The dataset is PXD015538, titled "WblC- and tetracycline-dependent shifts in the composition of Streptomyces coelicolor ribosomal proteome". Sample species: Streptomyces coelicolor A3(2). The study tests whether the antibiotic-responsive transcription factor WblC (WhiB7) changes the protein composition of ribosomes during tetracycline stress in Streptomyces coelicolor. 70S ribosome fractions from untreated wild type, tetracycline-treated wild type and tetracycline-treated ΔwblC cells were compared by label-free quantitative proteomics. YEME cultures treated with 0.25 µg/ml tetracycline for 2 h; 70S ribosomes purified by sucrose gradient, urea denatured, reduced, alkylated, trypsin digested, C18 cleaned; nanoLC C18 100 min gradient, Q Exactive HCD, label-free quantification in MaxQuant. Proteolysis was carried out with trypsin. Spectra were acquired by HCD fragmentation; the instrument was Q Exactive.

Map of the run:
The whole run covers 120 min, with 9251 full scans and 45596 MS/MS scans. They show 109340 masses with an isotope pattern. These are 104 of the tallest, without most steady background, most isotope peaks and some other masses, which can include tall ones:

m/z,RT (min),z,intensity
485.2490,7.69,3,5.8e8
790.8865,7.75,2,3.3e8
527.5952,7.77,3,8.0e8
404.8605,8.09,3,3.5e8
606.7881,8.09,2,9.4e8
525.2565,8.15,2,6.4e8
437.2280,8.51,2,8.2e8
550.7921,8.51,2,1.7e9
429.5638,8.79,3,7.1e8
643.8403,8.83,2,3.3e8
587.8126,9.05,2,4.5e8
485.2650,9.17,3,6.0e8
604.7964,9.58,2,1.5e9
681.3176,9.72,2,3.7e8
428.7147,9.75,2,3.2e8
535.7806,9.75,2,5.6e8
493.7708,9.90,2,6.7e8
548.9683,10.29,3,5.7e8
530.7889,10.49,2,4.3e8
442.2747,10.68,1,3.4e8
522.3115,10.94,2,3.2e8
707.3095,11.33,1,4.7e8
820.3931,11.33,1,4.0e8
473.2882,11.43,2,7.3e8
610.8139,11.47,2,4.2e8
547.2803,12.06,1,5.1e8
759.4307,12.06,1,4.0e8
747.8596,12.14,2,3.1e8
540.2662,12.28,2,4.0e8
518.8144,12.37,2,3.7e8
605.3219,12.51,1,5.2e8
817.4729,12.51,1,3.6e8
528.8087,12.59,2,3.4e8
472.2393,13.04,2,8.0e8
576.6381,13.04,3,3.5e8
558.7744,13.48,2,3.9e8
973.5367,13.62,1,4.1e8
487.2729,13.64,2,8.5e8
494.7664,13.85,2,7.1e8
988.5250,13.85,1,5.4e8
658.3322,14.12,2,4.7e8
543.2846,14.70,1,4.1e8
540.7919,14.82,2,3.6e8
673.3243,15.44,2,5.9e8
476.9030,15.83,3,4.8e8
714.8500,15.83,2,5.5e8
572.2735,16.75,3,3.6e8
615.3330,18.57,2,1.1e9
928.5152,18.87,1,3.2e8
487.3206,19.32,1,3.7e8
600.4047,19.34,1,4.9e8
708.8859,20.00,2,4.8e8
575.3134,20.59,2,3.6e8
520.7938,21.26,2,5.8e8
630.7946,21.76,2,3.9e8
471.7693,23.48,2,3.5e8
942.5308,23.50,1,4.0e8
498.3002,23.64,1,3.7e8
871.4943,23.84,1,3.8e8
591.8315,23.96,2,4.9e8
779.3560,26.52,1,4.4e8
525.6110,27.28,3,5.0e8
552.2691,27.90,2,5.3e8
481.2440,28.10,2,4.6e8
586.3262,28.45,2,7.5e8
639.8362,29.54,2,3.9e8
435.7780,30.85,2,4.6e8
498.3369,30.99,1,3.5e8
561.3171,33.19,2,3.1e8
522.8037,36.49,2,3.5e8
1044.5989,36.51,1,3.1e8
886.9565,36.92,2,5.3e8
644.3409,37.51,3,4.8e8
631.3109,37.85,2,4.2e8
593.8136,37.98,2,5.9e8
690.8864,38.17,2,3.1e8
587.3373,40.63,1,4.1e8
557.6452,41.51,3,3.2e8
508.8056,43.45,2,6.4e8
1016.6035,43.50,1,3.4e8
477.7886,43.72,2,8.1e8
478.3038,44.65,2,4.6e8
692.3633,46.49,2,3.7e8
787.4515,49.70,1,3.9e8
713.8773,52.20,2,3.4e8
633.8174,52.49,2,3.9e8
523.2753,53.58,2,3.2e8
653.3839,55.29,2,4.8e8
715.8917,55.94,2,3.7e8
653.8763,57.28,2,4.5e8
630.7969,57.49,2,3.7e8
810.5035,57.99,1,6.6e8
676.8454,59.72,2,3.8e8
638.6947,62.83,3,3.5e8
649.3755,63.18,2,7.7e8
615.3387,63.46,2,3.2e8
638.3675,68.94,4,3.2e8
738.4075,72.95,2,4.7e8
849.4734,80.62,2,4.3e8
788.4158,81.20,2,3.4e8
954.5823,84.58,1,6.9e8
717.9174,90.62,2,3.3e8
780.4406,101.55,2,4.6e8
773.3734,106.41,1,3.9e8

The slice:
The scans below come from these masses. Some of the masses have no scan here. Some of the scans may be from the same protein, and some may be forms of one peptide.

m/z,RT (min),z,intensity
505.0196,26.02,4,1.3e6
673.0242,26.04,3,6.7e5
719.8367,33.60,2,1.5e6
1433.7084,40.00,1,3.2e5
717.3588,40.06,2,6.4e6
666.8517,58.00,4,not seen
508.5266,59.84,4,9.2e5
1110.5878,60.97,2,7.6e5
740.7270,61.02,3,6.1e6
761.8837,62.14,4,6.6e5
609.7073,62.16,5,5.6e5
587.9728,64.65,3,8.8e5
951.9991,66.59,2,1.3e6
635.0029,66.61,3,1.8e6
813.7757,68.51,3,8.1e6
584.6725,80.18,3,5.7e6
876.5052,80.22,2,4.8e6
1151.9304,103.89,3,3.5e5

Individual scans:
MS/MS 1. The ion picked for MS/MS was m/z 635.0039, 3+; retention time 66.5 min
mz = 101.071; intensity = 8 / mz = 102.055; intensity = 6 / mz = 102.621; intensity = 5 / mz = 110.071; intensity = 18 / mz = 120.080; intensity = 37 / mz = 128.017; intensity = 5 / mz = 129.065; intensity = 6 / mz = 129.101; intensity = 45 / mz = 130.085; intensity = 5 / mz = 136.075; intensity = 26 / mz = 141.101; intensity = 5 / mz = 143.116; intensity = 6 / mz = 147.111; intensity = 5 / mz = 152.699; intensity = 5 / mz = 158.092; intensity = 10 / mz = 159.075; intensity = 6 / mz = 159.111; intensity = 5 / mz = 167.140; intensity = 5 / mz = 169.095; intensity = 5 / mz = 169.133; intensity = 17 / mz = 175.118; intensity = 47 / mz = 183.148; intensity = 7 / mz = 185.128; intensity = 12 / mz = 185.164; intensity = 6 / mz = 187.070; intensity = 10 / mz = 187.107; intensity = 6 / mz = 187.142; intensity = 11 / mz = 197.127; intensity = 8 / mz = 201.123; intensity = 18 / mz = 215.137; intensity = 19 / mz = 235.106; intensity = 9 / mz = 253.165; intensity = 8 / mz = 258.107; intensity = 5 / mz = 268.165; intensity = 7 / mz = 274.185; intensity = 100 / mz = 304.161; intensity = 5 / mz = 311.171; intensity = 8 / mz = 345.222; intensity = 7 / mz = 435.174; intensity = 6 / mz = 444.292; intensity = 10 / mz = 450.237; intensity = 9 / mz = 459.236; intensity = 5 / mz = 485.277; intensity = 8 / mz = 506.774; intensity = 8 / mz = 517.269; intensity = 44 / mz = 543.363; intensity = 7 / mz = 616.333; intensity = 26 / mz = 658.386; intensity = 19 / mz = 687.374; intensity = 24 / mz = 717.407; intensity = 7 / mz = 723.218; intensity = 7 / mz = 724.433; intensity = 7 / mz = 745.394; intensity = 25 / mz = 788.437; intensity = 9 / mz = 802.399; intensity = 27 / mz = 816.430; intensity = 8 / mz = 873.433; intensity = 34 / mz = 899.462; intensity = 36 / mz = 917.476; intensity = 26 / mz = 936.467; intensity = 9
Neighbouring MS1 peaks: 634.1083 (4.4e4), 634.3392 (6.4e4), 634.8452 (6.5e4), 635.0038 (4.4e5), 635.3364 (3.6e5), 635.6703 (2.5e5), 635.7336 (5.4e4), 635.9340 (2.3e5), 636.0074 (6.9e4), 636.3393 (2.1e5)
Peak annotations: 175.118 y1; 274.185 y2; 517.269 y5; 616.333 y6; 687.374 y7; 802.399 y8; 873.433 y9; 485.277 b4; 745.394 b6; 816.430 b7; 917.476 b8; 158.092 y1-NH3; 253.165 b2-NH3; 899.462 b8-H2O; 450.237 b8-H2O++; 506.774 b9-H2O++; 788.437 a7; 129.065 internal-GA; 159.075 internal-AD-CO; 185.128 internal-LA; 187.070 internal-AD; 187.142 internal-TL-CO; 197.127 internal-TL-H2O; 215.137 internal-TL; 235.106 internal-YA; 258.107 internal-ADA; 101.071 imm(Q); 136.075 imm(Y)
Plausible peptides:
- LRQSPYATLADAVGADVR | 99%

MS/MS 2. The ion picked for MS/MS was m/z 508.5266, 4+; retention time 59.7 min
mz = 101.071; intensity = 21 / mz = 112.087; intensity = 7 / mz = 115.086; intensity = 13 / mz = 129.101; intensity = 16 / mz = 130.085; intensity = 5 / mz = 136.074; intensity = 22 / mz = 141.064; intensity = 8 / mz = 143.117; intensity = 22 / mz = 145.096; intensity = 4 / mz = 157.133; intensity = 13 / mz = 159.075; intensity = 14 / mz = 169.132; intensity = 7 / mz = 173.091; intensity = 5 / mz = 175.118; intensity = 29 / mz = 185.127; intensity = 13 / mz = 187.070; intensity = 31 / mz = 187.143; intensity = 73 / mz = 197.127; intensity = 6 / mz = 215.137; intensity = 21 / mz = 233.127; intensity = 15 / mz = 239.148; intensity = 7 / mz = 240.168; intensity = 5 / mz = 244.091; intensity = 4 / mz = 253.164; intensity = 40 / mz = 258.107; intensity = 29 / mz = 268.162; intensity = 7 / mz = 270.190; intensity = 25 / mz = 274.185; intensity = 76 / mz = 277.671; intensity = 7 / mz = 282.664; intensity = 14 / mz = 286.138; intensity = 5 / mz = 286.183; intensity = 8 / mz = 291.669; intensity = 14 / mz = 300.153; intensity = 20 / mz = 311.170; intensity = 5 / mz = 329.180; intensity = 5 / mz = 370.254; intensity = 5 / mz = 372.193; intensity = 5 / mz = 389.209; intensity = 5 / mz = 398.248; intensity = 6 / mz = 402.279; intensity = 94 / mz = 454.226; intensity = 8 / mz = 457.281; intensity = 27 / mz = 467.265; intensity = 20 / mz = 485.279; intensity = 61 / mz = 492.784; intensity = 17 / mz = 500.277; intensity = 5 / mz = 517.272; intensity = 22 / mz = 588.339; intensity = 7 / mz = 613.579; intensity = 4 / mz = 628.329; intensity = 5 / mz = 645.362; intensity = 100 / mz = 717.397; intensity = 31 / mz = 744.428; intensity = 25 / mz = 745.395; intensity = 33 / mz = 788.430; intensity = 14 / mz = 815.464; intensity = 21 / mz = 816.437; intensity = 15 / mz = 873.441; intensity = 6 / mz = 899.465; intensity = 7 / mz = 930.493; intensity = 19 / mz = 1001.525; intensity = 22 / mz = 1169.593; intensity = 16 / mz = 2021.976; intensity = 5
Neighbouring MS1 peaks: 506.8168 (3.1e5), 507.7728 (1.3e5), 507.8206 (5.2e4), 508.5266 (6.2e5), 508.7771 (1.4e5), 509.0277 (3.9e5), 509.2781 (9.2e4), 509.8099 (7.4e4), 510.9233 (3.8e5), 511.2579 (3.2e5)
Relative to scan 1, this peptide measures about 128.09 Da heavier. Recurring here: scan 1's b4, b6 and b7. Shifted by that mass: scan 1's y2 to 402.279 (y3 here), y5 to 645.362 (y6 here), y6 to 744.428 (y7 here), y7 to 815.464 (y8 here), y8 to 930.493 (y9 here).
Peak annotations: 402.279 y3; 588.339 y5; 645.362 y6; 744.428 y7; 815.464 y8; 930.493 y9; 1001.525 y10; 270.190 b2; 398.248 b3; 485.279 b4; 291.669 b5++; 745.395 b6; 816.437 b7; 129.101 y1-H2O; 130.085 y1-NH3; 286.183 y2-NH3; 500.277 y4-NH3; 253.164 b2-NH3; 467.265 b4-H2O; 282.664 b5-H2O++; 899.465 b8-H2O; 370.254 a3; 457.281 a4; 717.397 a6; 788.430 a7; 145.096 internal-AT-CO; 157.133 internal-LA-CO; 159.075 internal-AD-CO; 173.091 internal-AT; 185.127 internal-LA; 187.070 internal-AD; 187.143 internal-TL-CO; 197.127 internal-TL-H2O; 215.137 internal-TL; 244.091 internal-GAD; 258.107 internal-ADA; 286.138 internal-DAV; 300.153 internal-LAD; 372.193 internal-RQS; 101.071 imm(Q); 112.087 imm(R-NH3); 136.074 imm(Y)
Plausible peptides:
- LRQSPYATLADAVGADVRK | 99%

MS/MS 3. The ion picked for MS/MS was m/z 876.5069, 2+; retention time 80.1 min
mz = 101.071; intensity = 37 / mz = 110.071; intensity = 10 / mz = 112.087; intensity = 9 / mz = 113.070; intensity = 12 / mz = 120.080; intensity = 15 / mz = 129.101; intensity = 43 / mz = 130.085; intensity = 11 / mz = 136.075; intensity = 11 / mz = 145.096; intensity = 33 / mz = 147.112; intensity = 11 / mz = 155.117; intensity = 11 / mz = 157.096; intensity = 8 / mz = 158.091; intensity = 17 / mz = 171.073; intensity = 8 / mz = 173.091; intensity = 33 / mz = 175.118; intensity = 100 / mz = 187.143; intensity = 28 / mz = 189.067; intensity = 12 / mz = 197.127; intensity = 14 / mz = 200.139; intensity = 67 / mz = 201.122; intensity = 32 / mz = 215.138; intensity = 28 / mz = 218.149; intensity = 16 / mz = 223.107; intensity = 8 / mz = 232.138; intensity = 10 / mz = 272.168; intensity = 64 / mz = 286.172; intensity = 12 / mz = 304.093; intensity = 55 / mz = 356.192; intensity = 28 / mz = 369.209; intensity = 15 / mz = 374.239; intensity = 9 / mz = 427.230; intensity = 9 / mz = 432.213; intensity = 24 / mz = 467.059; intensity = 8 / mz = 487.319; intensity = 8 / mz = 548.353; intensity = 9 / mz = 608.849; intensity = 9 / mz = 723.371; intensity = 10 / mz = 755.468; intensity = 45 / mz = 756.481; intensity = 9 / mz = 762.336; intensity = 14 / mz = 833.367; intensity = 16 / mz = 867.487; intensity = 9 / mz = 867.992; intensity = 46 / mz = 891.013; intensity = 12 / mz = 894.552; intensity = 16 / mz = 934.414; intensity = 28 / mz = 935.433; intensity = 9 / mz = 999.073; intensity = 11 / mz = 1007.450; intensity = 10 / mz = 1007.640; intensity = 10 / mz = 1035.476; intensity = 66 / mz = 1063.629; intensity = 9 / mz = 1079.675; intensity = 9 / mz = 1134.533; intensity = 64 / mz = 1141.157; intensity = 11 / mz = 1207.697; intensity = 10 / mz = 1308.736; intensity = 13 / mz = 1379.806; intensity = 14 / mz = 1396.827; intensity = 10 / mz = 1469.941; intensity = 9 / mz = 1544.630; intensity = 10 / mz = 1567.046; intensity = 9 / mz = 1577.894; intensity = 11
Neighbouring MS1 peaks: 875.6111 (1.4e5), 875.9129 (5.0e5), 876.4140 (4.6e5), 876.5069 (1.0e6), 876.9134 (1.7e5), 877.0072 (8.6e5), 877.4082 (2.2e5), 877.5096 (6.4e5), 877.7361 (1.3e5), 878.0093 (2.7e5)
Peak annotations: 175.118 y1; 755.468 y7; 548.353 y10++; 1396.827 y13; 356.192 b3; 427.230 b4; 1577.894 b15; 158.091 y1-NH3; 894.552 y8-NH3; 1007.640 y9-NH3; 1379.806 y13-NH3; 200.139 a2; 867.992 precursor-NH3++; 101.071 imm(Q); 112.087 imm(R-NH3)
Plausible peptides:
- NLQATEALRPLLSAVR | 90%

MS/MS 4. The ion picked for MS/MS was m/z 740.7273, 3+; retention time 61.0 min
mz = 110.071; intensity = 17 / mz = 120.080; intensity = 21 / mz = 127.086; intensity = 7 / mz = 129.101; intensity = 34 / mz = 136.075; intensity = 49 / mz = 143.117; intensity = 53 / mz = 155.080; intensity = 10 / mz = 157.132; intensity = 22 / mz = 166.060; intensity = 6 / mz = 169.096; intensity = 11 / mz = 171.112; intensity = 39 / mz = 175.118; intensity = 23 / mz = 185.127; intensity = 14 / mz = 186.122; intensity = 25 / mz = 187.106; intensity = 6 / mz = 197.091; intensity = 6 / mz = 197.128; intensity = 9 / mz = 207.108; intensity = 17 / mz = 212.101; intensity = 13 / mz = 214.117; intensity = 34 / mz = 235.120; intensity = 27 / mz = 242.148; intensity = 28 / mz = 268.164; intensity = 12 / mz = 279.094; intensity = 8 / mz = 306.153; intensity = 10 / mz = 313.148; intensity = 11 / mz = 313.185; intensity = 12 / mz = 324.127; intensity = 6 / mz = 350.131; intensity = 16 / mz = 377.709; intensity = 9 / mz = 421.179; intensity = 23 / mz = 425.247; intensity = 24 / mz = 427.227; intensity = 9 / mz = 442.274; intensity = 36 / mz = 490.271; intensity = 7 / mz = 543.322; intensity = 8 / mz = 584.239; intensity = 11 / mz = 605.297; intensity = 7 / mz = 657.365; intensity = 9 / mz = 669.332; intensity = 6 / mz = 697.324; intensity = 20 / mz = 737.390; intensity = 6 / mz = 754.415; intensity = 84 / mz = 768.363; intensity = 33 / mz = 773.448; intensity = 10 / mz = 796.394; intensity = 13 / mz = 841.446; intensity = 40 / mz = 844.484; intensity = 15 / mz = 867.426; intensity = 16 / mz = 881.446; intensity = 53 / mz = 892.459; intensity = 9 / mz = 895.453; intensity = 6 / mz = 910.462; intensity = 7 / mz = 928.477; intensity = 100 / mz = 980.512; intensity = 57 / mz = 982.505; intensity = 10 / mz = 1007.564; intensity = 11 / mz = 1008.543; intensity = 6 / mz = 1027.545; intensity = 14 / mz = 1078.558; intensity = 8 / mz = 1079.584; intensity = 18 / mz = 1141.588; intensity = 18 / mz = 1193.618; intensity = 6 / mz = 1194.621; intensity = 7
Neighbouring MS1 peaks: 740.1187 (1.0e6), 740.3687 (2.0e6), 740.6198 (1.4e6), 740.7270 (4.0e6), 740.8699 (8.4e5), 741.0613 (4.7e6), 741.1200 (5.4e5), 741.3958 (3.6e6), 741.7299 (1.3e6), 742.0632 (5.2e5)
Peak annotations: 175.118 y1; 442.274 y4; 543.322 y5; 657.365 y6; 754.415 y7; 377.709 y7++; 841.446 y8; 928.477 y9; 1027.545 y10; 1141.588 y11; 185.127 b2; 490.271 b5; 605.297 b6; 768.363 b7; 881.446 b8; 980.512 b9; 1079.584 b10; 1193.618 b11; 425.247 y4-NH3; 737.390 y7-NH3; 910.462 y9-H2O; 892.459 y17-H2O++; 157.132 a2; 127.086 internal-PG-CO; 143.117 internal-GL-CO; 155.080 internal-PG; 169.096 internal-AP; 171.112 internal-GL; 186.122 internal-VN-CO; 187.106 internal-VS; 212.101 internal-PN; 214.117 internal-VN; 268.164 internal-PGL; 279.094 internal-DY; 306.153 internal-APH; 313.148 internal-PNT; 313.185 internal-VVN; 324.127 internal-HAD; 350.131 internal-ADY; 421.179 internal-PHAD; 584.239 internal-PHADY; 697.324 internal-PHADYL; 110.071 imm(H); 136.075 imm(Y); 1194.621 b11 isotope
Plausible peptides:
- LAPHADYLVVNVSSPNTPGLR | 99%

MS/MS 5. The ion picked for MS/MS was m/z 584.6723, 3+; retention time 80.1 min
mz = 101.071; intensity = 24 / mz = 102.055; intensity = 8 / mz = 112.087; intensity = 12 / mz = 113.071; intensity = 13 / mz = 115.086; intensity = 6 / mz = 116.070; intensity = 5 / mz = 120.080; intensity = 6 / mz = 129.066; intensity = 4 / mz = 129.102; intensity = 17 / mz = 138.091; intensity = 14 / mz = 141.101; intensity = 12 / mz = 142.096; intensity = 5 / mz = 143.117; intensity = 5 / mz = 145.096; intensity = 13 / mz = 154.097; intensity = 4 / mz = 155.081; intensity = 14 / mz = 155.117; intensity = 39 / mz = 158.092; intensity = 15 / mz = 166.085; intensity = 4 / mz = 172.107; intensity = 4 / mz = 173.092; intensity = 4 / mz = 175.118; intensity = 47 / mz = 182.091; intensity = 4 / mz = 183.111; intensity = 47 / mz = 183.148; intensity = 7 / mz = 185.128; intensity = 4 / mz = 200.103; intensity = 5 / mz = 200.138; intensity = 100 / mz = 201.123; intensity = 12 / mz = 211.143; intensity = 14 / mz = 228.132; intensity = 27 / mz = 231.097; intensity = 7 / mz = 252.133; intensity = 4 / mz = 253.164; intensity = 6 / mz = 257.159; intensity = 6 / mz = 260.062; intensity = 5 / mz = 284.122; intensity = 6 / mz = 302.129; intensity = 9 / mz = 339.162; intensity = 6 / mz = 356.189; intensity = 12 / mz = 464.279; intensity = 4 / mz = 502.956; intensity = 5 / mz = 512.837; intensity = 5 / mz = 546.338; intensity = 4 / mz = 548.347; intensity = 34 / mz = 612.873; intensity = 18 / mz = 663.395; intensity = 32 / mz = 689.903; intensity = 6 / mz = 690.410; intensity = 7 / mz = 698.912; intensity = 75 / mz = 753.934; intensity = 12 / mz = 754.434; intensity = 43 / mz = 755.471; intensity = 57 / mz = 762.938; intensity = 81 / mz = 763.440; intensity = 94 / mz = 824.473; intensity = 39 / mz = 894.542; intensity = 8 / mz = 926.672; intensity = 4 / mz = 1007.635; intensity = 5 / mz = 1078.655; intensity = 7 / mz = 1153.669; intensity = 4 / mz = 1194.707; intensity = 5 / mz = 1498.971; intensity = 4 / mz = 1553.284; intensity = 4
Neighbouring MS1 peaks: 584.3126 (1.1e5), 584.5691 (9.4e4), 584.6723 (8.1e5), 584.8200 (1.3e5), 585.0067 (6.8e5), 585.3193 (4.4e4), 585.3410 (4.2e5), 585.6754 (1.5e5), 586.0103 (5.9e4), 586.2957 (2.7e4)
The same neutral mass as scan 3, in a different charge state and at about the same time. Shared peaks include that scan's b3, y1, y7 and y10++.
Peak annotations: 175.118 y1; 755.471 y7; 512.837 y9++; 548.347 y10++; 612.873 y11++; 663.395 y12++; 698.912 y13++; 762.938 y14++; 228.132 b2; 356.189 b3; 158.092 y1-NH3; 257.159 y2-NH3; 894.542 y8-NH3; 1007.635 y9-NH3; 1078.655 y10-NH3; 689.903 y13-H2O++; 690.410 y13-NH3++; 753.934 y14-H2O++; 754.434 y14-NH3++; 339.162 b3-NH3; 200.138 a2; 145.096 internal-AT-CO; 155.081 internal-AT-H2O; 172.107 internal-QA-CO; 173.092 internal-AT; 183.111 internal-LS-H2O; 183.148 internal-PL-CO; 185.128 internal-AL; 200.103 internal-QA; 201.123 internal-LS; 211.143 internal-PL; 231.097 internal-TE; 101.071 imm(Q); 102.055 imm(E); 112.087 imm(R-NH3); 763.440 y14++ isotope
Plausible peptides:
- NLQATEALRPLLSAVR | 99%

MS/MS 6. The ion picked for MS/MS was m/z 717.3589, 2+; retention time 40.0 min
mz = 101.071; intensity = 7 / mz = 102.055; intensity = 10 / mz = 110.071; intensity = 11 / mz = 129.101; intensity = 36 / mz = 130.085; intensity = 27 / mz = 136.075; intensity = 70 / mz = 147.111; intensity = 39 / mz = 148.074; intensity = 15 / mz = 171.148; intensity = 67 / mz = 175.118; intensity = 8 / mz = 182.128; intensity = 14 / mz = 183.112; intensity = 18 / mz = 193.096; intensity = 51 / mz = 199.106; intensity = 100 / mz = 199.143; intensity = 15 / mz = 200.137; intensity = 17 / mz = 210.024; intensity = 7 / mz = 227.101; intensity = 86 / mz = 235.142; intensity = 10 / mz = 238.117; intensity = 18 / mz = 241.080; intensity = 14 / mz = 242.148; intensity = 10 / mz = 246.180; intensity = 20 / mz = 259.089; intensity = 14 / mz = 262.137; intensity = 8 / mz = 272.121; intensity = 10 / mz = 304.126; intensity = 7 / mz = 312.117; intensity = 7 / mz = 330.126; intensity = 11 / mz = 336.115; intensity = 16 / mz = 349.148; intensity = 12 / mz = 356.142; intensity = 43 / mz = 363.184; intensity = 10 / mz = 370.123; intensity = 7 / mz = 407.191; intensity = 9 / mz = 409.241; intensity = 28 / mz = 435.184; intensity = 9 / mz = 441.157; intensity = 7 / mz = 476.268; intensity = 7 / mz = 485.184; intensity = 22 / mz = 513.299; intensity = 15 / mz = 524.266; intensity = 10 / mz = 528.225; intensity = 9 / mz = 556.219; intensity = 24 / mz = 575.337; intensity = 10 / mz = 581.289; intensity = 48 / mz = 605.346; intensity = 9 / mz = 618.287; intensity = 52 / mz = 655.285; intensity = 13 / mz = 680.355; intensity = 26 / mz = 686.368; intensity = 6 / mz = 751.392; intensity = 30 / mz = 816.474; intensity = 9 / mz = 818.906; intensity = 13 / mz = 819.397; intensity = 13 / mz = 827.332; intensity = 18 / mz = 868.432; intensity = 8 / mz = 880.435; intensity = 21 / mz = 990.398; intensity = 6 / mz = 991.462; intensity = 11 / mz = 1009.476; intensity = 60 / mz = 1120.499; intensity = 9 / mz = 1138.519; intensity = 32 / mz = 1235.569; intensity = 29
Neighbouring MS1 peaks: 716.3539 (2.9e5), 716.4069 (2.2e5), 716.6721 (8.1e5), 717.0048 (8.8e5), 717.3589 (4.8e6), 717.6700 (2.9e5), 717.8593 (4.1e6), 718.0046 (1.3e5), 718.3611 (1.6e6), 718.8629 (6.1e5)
Peak annotations: 147.111 y1; 246.180 y2; 409.241 y3; 524.266 y4; 581.289 y5; 680.355 y6; 751.392 y7; 880.435 y8; 1009.476 y9; 1138.519 y10; 1235.569 y11; 618.287 y11++; 199.143 b2; 129.101 y1-H2O; 130.085 y1-NH3; 991.462 y9-H2O; 1120.499 y10-H2O; 171.148 a2; 199.106 internal-PE-CO; 227.101 internal-PE; 241.080 internal-EE-H2O; 259.089 internal-EE; 272.121 internal-VGD; 312.117 internal-EEA-H2O; 330.126 internal-EEA; 336.115 internal-GDY; 356.142 internal-PEE; 435.184 internal-VGDY; 485.184 internal-PEEE; 556.219 internal-PEEEA; 655.285 internal-PEEEAV; 102.055 imm(E); 136.075 imm(Y)
Plausible peptides:
- VVPEEEAVGDYVK | 99%

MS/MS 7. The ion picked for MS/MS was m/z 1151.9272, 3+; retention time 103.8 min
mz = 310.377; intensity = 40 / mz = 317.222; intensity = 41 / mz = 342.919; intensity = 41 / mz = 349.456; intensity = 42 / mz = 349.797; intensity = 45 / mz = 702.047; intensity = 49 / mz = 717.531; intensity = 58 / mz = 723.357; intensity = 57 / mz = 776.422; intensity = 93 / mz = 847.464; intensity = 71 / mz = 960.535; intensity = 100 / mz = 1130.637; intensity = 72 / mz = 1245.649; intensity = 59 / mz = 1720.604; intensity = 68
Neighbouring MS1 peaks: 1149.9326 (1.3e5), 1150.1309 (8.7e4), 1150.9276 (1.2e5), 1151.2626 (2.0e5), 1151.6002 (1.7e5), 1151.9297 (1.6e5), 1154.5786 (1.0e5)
Peak annotations: 776.422 y7; 847.464 y8; 960.535 y9; 1130.637 y11
Plausible peptides:
- IAPDLADEDVDAVADLAVELGLDGIIATNTTIAR at M+3 | 60%

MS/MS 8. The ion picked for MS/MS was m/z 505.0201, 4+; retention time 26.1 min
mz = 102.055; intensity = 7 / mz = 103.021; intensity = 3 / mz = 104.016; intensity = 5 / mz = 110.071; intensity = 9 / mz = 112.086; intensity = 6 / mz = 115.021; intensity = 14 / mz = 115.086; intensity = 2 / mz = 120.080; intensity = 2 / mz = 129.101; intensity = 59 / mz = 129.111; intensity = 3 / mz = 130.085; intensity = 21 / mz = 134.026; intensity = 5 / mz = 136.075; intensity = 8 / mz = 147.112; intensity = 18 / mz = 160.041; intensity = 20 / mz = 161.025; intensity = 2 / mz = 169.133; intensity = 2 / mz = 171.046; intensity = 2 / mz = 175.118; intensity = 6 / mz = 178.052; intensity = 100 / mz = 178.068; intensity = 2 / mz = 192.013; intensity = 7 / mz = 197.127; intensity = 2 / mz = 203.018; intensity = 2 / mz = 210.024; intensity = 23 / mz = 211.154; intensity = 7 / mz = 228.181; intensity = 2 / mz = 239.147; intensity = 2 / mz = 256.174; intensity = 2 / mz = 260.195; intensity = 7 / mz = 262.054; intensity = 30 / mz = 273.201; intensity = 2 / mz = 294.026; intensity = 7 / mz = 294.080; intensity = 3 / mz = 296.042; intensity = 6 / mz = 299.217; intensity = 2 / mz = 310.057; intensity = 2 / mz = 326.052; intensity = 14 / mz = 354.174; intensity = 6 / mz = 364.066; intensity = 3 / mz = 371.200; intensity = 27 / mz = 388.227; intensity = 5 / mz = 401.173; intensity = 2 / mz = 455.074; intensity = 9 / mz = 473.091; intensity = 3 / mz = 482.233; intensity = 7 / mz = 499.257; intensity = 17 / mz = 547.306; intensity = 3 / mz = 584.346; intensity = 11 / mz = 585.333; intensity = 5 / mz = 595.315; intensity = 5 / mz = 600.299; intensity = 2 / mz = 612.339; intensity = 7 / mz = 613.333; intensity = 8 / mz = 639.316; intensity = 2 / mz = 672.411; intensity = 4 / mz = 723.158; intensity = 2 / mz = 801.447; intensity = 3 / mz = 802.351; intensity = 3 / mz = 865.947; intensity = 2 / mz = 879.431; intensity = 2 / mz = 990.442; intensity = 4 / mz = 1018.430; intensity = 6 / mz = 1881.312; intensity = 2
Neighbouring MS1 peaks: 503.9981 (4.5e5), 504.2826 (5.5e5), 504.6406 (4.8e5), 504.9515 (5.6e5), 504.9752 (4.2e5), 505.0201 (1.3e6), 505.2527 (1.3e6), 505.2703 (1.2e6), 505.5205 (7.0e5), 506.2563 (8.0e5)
Peak annotations: 147.112 y1; 260.195 y2; 639.316 y11++; 256.174 b2; 371.200 b3; 499.257 b4; 612.339 b5; 879.431 b15++; 129.101 y1-H2O; 130.085 y1-NH3; 239.147 b2-NH3; 120.080 b2-NH3++; 354.174 b3-NH3; 482.233 b4-NH3; 595.315 b5-NH3; 129.111 a1; 228.181 a2; 584.346 a5; 102.055 imm(E); 112.086 imm(R-NH3)
Plausible peptides:
- RVDQLKSDQSRLDSELK | 90%

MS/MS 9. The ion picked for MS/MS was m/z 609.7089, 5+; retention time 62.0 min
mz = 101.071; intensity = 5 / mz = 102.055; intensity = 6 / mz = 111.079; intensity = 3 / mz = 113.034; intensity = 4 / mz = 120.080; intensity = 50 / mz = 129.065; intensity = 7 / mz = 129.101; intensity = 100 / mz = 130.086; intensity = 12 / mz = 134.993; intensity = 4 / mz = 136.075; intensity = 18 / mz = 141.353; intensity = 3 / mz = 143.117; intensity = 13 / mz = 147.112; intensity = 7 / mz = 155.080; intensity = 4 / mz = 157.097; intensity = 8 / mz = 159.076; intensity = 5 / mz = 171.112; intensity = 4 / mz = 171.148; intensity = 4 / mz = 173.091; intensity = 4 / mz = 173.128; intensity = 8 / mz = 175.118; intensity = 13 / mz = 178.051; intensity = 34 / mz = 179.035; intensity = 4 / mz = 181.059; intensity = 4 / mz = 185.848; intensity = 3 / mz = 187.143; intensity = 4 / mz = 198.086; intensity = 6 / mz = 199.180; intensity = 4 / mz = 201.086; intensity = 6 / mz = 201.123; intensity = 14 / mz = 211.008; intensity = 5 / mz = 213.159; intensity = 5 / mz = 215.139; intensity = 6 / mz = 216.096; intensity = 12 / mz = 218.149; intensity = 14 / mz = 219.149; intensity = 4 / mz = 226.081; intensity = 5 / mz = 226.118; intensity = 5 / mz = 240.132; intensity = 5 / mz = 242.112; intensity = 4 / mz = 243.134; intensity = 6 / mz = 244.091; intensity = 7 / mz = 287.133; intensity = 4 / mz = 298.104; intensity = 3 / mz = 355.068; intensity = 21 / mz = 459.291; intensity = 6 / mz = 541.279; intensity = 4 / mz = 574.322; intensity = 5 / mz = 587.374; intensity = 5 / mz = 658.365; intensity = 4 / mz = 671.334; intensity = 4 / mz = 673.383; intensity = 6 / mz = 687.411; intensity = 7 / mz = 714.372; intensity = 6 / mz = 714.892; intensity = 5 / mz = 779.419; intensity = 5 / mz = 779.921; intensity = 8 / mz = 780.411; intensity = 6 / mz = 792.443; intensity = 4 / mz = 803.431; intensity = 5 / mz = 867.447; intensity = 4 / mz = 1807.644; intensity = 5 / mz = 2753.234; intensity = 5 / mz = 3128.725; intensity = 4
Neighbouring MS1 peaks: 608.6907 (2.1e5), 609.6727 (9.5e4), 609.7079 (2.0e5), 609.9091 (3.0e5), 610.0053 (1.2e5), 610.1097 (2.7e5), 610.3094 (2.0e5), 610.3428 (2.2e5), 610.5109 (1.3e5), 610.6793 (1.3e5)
Peak annotations: 147.112 y1; 218.149 y2; 459.291 y4; 574.322 y5; 673.383 y6; 216.096 b2; 287.133 b3; 129.101 y1-H2O; 130.086 y1-NH3; 201.123 y2-NH3; 198.086 b2-H2O; 244.091 internal-DGA; 101.071 imm(Q); 102.055 imm(E); 120.080 imm(F); 136.075 imm(Y)
Plausible peptides:
- TNAENEFVTIKKDVDGAYM[Oxidation]TKVDLQAK | 90%

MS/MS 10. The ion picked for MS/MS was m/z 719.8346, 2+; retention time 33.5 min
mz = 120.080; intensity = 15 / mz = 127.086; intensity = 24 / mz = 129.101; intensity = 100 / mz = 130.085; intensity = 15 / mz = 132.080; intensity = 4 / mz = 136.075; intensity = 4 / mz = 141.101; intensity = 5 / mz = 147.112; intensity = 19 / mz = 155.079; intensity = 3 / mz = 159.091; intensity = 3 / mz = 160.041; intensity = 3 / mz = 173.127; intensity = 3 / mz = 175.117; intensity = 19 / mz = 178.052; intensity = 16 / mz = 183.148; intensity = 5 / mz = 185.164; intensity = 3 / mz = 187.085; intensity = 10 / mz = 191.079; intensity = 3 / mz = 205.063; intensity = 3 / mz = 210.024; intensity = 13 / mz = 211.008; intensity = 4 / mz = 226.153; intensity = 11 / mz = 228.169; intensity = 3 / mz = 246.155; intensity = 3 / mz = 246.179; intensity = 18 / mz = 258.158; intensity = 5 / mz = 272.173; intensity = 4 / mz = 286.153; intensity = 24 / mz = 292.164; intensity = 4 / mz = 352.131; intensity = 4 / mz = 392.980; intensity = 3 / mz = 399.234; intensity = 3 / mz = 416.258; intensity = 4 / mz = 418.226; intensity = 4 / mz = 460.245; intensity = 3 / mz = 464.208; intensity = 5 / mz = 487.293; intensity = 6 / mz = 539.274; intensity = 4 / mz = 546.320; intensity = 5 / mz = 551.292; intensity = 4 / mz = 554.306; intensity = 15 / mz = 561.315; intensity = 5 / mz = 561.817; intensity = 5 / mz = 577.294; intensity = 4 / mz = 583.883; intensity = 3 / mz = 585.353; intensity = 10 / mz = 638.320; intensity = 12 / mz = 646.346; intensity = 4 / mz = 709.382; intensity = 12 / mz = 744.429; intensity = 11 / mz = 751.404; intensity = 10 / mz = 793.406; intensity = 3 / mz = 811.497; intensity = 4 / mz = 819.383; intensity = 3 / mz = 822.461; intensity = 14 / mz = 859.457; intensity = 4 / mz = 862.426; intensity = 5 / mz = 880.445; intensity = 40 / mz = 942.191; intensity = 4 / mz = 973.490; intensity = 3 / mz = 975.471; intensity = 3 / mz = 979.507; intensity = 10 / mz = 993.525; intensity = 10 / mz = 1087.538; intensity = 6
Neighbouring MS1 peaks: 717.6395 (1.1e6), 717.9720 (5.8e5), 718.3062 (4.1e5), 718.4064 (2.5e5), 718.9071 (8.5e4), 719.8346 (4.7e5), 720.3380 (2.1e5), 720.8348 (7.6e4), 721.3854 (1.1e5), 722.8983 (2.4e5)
Peak annotations: 175.117 y1; 246.155 y2; 416.258 y4; 487.293 y5; 744.429 y8; 859.457 y9; 973.490 y10; 1087.538 y11; 205.063 b2; 352.131 b3; 399.234 y4-NH3; 120.080 imm(F)
Plausible peptides:
- M[Oxidation]GFNNDGSLAVAAR | 90%

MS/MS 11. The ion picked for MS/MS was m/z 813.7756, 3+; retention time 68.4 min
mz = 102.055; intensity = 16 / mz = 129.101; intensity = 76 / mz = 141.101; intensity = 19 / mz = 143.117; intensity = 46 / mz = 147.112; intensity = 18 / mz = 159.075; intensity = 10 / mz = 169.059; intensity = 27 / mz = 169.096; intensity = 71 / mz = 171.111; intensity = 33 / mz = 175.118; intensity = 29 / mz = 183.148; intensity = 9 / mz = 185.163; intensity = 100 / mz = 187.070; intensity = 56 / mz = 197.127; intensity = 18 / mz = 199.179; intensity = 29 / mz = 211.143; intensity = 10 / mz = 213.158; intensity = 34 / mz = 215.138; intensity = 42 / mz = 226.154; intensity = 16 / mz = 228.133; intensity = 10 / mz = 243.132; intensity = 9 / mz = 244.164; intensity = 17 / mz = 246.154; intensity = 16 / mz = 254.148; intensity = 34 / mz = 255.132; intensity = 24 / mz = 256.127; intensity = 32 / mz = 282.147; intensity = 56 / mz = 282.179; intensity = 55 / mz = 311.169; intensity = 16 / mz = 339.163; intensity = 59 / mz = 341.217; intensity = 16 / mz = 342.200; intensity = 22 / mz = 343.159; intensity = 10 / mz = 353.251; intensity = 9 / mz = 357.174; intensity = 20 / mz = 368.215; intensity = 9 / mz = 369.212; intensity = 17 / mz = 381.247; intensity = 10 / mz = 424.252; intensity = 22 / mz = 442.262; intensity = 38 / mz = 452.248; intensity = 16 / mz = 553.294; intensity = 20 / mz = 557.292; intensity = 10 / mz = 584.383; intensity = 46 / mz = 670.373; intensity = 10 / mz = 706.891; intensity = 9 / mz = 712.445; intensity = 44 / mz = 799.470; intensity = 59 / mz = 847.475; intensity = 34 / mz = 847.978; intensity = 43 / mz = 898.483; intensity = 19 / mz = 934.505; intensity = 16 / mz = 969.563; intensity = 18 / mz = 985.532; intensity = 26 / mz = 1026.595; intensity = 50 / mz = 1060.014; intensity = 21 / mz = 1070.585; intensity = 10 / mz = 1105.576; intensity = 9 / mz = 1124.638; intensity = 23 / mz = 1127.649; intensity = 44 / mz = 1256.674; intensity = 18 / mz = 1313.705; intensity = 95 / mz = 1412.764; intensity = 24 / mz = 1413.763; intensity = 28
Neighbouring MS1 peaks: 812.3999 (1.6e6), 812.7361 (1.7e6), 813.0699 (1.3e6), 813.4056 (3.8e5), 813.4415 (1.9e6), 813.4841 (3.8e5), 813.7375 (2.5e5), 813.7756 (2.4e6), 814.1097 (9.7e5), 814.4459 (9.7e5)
Peak annotations: 175.118 y1; 246.154 y2; 584.383 y5; 712.445 y7; 799.470 y8; 1026.595 y11; 1127.649 y12; 1256.674 y13; 1313.705 y14; 1412.764 y15; 706.891 y15++; 847.475 y18++; 934.505 y20++; 187.070 b2; 357.174 b4; 169.059 b2-H2O; 339.163 b4-H2O; 452.248 b5-H2O; 553.294 b6-H2O; 102.055 a1; 159.075 a2; 141.101 internal-PA-CO; 143.117 internal-GL-CO; 169.096 internal-PA; 171.111 internal-GL; 183.148 internal-PL-CO; 185.163 internal-LV-CO; 197.127 internal-LT-H2O; 211.143 internal-PL; 213.158 internal-LV; 215.138 internal-LT; 228.133 internal-GLG; 256.127 internal-SPA; 282.179 internal-PAL; 341.217 internal-GLGL; 343.159 internal-SSPA; 369.212 internal-SPAL; 381.247 internal-PALV; 847.978 y18++ isotope; 1413.763 y15 isotope
Plausible peptides:
- EGLGLTSSPALVGETGGLSGAPLKAR at M+1 | 99%

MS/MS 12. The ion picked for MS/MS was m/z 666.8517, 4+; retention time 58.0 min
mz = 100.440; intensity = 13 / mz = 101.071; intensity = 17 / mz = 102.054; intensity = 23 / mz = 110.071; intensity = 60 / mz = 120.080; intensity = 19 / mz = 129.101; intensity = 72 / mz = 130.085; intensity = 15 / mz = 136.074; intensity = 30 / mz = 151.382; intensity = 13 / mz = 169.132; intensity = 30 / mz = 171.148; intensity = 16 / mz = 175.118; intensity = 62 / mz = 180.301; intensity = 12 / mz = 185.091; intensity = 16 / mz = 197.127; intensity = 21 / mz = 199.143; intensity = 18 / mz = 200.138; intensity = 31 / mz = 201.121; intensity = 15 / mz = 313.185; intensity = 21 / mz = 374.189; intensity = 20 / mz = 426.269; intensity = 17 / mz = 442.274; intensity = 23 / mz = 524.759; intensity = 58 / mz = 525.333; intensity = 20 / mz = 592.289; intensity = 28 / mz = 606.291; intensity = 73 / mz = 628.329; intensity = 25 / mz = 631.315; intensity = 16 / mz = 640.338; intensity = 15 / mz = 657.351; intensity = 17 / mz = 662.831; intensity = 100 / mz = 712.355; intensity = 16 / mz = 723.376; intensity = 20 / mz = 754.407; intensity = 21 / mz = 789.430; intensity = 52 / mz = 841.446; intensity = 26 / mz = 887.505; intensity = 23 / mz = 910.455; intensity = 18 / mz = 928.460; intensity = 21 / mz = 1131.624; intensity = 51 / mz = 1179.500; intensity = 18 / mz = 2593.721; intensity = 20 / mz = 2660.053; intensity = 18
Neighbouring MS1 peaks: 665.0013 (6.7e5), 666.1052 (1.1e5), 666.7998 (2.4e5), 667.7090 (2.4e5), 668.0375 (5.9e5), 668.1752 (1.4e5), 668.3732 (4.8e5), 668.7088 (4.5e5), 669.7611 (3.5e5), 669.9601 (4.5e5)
Peak annotations: 175.118 y1; 442.274 y4; 754.407 y7; 841.446 y8; 628.329 b6; 524.759 b10++; 606.291 b11++; 662.831 b12++; 640.338 y6-NH3; 171.148 internal-VV-CO; 185.091 internal-SP; 199.143 internal-VV; 313.185 internal-VVN; 426.269 internal-LVVN; 102.054 imm(E); 110.071 imm(H); 136.074 imm(Y)
Plausible peptides:
- SAERLAPHADYLVVNVSSPNTPGLR at M+1 | 90%

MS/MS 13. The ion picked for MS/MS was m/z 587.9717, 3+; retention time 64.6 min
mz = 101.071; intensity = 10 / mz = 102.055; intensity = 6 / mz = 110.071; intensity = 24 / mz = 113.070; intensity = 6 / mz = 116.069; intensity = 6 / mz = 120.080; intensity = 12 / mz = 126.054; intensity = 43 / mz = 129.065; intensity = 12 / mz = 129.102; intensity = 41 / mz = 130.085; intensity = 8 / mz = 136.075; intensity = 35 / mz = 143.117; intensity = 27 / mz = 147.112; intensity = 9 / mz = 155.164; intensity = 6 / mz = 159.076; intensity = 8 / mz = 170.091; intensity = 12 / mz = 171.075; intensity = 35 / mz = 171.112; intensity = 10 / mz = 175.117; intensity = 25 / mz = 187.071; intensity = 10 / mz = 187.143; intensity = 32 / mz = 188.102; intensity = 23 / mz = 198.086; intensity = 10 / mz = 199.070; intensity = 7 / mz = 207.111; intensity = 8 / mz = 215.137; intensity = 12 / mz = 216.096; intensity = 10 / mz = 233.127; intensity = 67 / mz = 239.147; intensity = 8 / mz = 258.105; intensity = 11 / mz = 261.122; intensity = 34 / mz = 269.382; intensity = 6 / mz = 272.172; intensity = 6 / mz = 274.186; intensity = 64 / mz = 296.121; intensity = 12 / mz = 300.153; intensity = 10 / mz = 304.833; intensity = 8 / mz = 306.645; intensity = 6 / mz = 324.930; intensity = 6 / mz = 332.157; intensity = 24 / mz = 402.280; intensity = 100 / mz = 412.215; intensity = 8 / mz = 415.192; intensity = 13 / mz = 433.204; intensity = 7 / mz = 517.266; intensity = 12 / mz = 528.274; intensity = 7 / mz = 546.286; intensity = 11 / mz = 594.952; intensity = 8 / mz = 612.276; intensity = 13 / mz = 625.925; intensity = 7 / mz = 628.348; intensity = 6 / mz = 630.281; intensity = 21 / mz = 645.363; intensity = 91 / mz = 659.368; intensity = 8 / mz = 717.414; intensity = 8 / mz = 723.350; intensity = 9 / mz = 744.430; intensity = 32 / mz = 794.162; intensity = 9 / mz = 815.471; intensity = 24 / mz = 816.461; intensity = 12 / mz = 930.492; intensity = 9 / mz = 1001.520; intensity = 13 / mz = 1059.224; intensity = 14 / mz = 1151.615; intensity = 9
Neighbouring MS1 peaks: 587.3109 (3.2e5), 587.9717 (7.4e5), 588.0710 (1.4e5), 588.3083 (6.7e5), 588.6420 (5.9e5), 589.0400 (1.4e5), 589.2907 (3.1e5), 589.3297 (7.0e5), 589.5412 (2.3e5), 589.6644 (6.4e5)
Compared with scan 2, this peptide measures about 269.18 Da lighter. The peaks in common include that scan's y3, y6, y7, y8 and y9. Shifted by that mass: that scan's b4 to 216.096 (b2 here).
Peak annotations: 147.112 y1; 402.280 y3; 645.363 y6; 744.430 y7; 815.471 y8; 930.492 y9; 216.096 b2; 129.102 y1-H2O; 130.085 y1-NH3; 198.086 b2-H2O; 199.070 b2-NH3; 296.121 b3-NH3; 630.281 b6-H2O; 101.071 a1; 188.102 a2; 258.105 internal-ADA; 300.153 internal-LAD; 332.157 internal-PYA; 433.204 internal-PYAT; 546.286 internal-PYATL; 136.075 imm(Y)
Plausible peptides:
- QSPYATLADAVGADVRK | 99%

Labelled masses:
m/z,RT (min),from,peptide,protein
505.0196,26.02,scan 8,RVDQLKSDQSRLDSELK,"KRT1 of Homo sapiens (or a close relative), a contaminant"
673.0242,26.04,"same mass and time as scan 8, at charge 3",RVDQLKSDQSRLDSELK,"KRT1 of Homo sapiens (or a close relative), a contaminant"
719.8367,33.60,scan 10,M[Oxidation]GFNNDGSLAVAAR,pyrD
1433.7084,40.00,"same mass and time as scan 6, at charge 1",VVPEEEAVGDYVK,pyrD
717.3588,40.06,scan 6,VVPEEEAVGDYVK,pyrD
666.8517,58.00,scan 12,SAERLAPHADYLVVNVSSPNTPGLR at M+1,pyrD
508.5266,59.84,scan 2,LRQSPYATLADAVGADVRK,pyrD
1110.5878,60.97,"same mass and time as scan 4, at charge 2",LAPHADYLVVNVSSPNTPGLR,pyrD
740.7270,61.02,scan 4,LAPHADYLVVNVSSPNTPGLR,pyrD
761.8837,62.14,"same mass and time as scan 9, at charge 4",TNAENEFVTIKKDVDGAYM[Oxidation]TKVDLQAK,"KRT1 of Homo sapiens (or a close relative), a contaminant"
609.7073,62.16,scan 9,TNAENEFVTIKKDVDGAYM[Oxidation]TKVDLQAK,"KRT1 of Homo sapiens (or a close relative), a contaminant"
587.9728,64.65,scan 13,QSPYATLADAVGADVRK,pyrD
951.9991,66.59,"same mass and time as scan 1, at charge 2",LRQSPYATLADAVGADVR,pyrD
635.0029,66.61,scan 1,LRQSPYATLADAVGADVR,pyrD
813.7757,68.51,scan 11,EGLGLTSSPALVGETGGLSGAPLKAR at M+1,pyrD
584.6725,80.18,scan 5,NLQATEALRPLLSAVR,pyrD
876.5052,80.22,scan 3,NLQATEALRPLLSAVR,pyrD
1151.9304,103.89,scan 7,IAPDLADEDVDAVADLAVELGLDGIIATNTTIAR at M+3 (uncertain),"pyrD, if the peptide is right"

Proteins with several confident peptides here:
- Scans 1, 2, 3, 4, 5, 6, 10, 11, 12 and 13: 9 peptides of Dihydroorotate dehydrogenase (quinone) (pyrD, Q9KXR7). These scans cover residues 118-131, 152-205, 257-282 and 348-366 of its 368 residues. Scan 7 may belong here too.
- Scans 8 and 9: 2 peptides of Keratin, type II cytoskeletal 1 (KRT1, P04264, Homo sapiens), a common contaminant. These scans cover residues 241-257 and 278-304 of its 644 residues.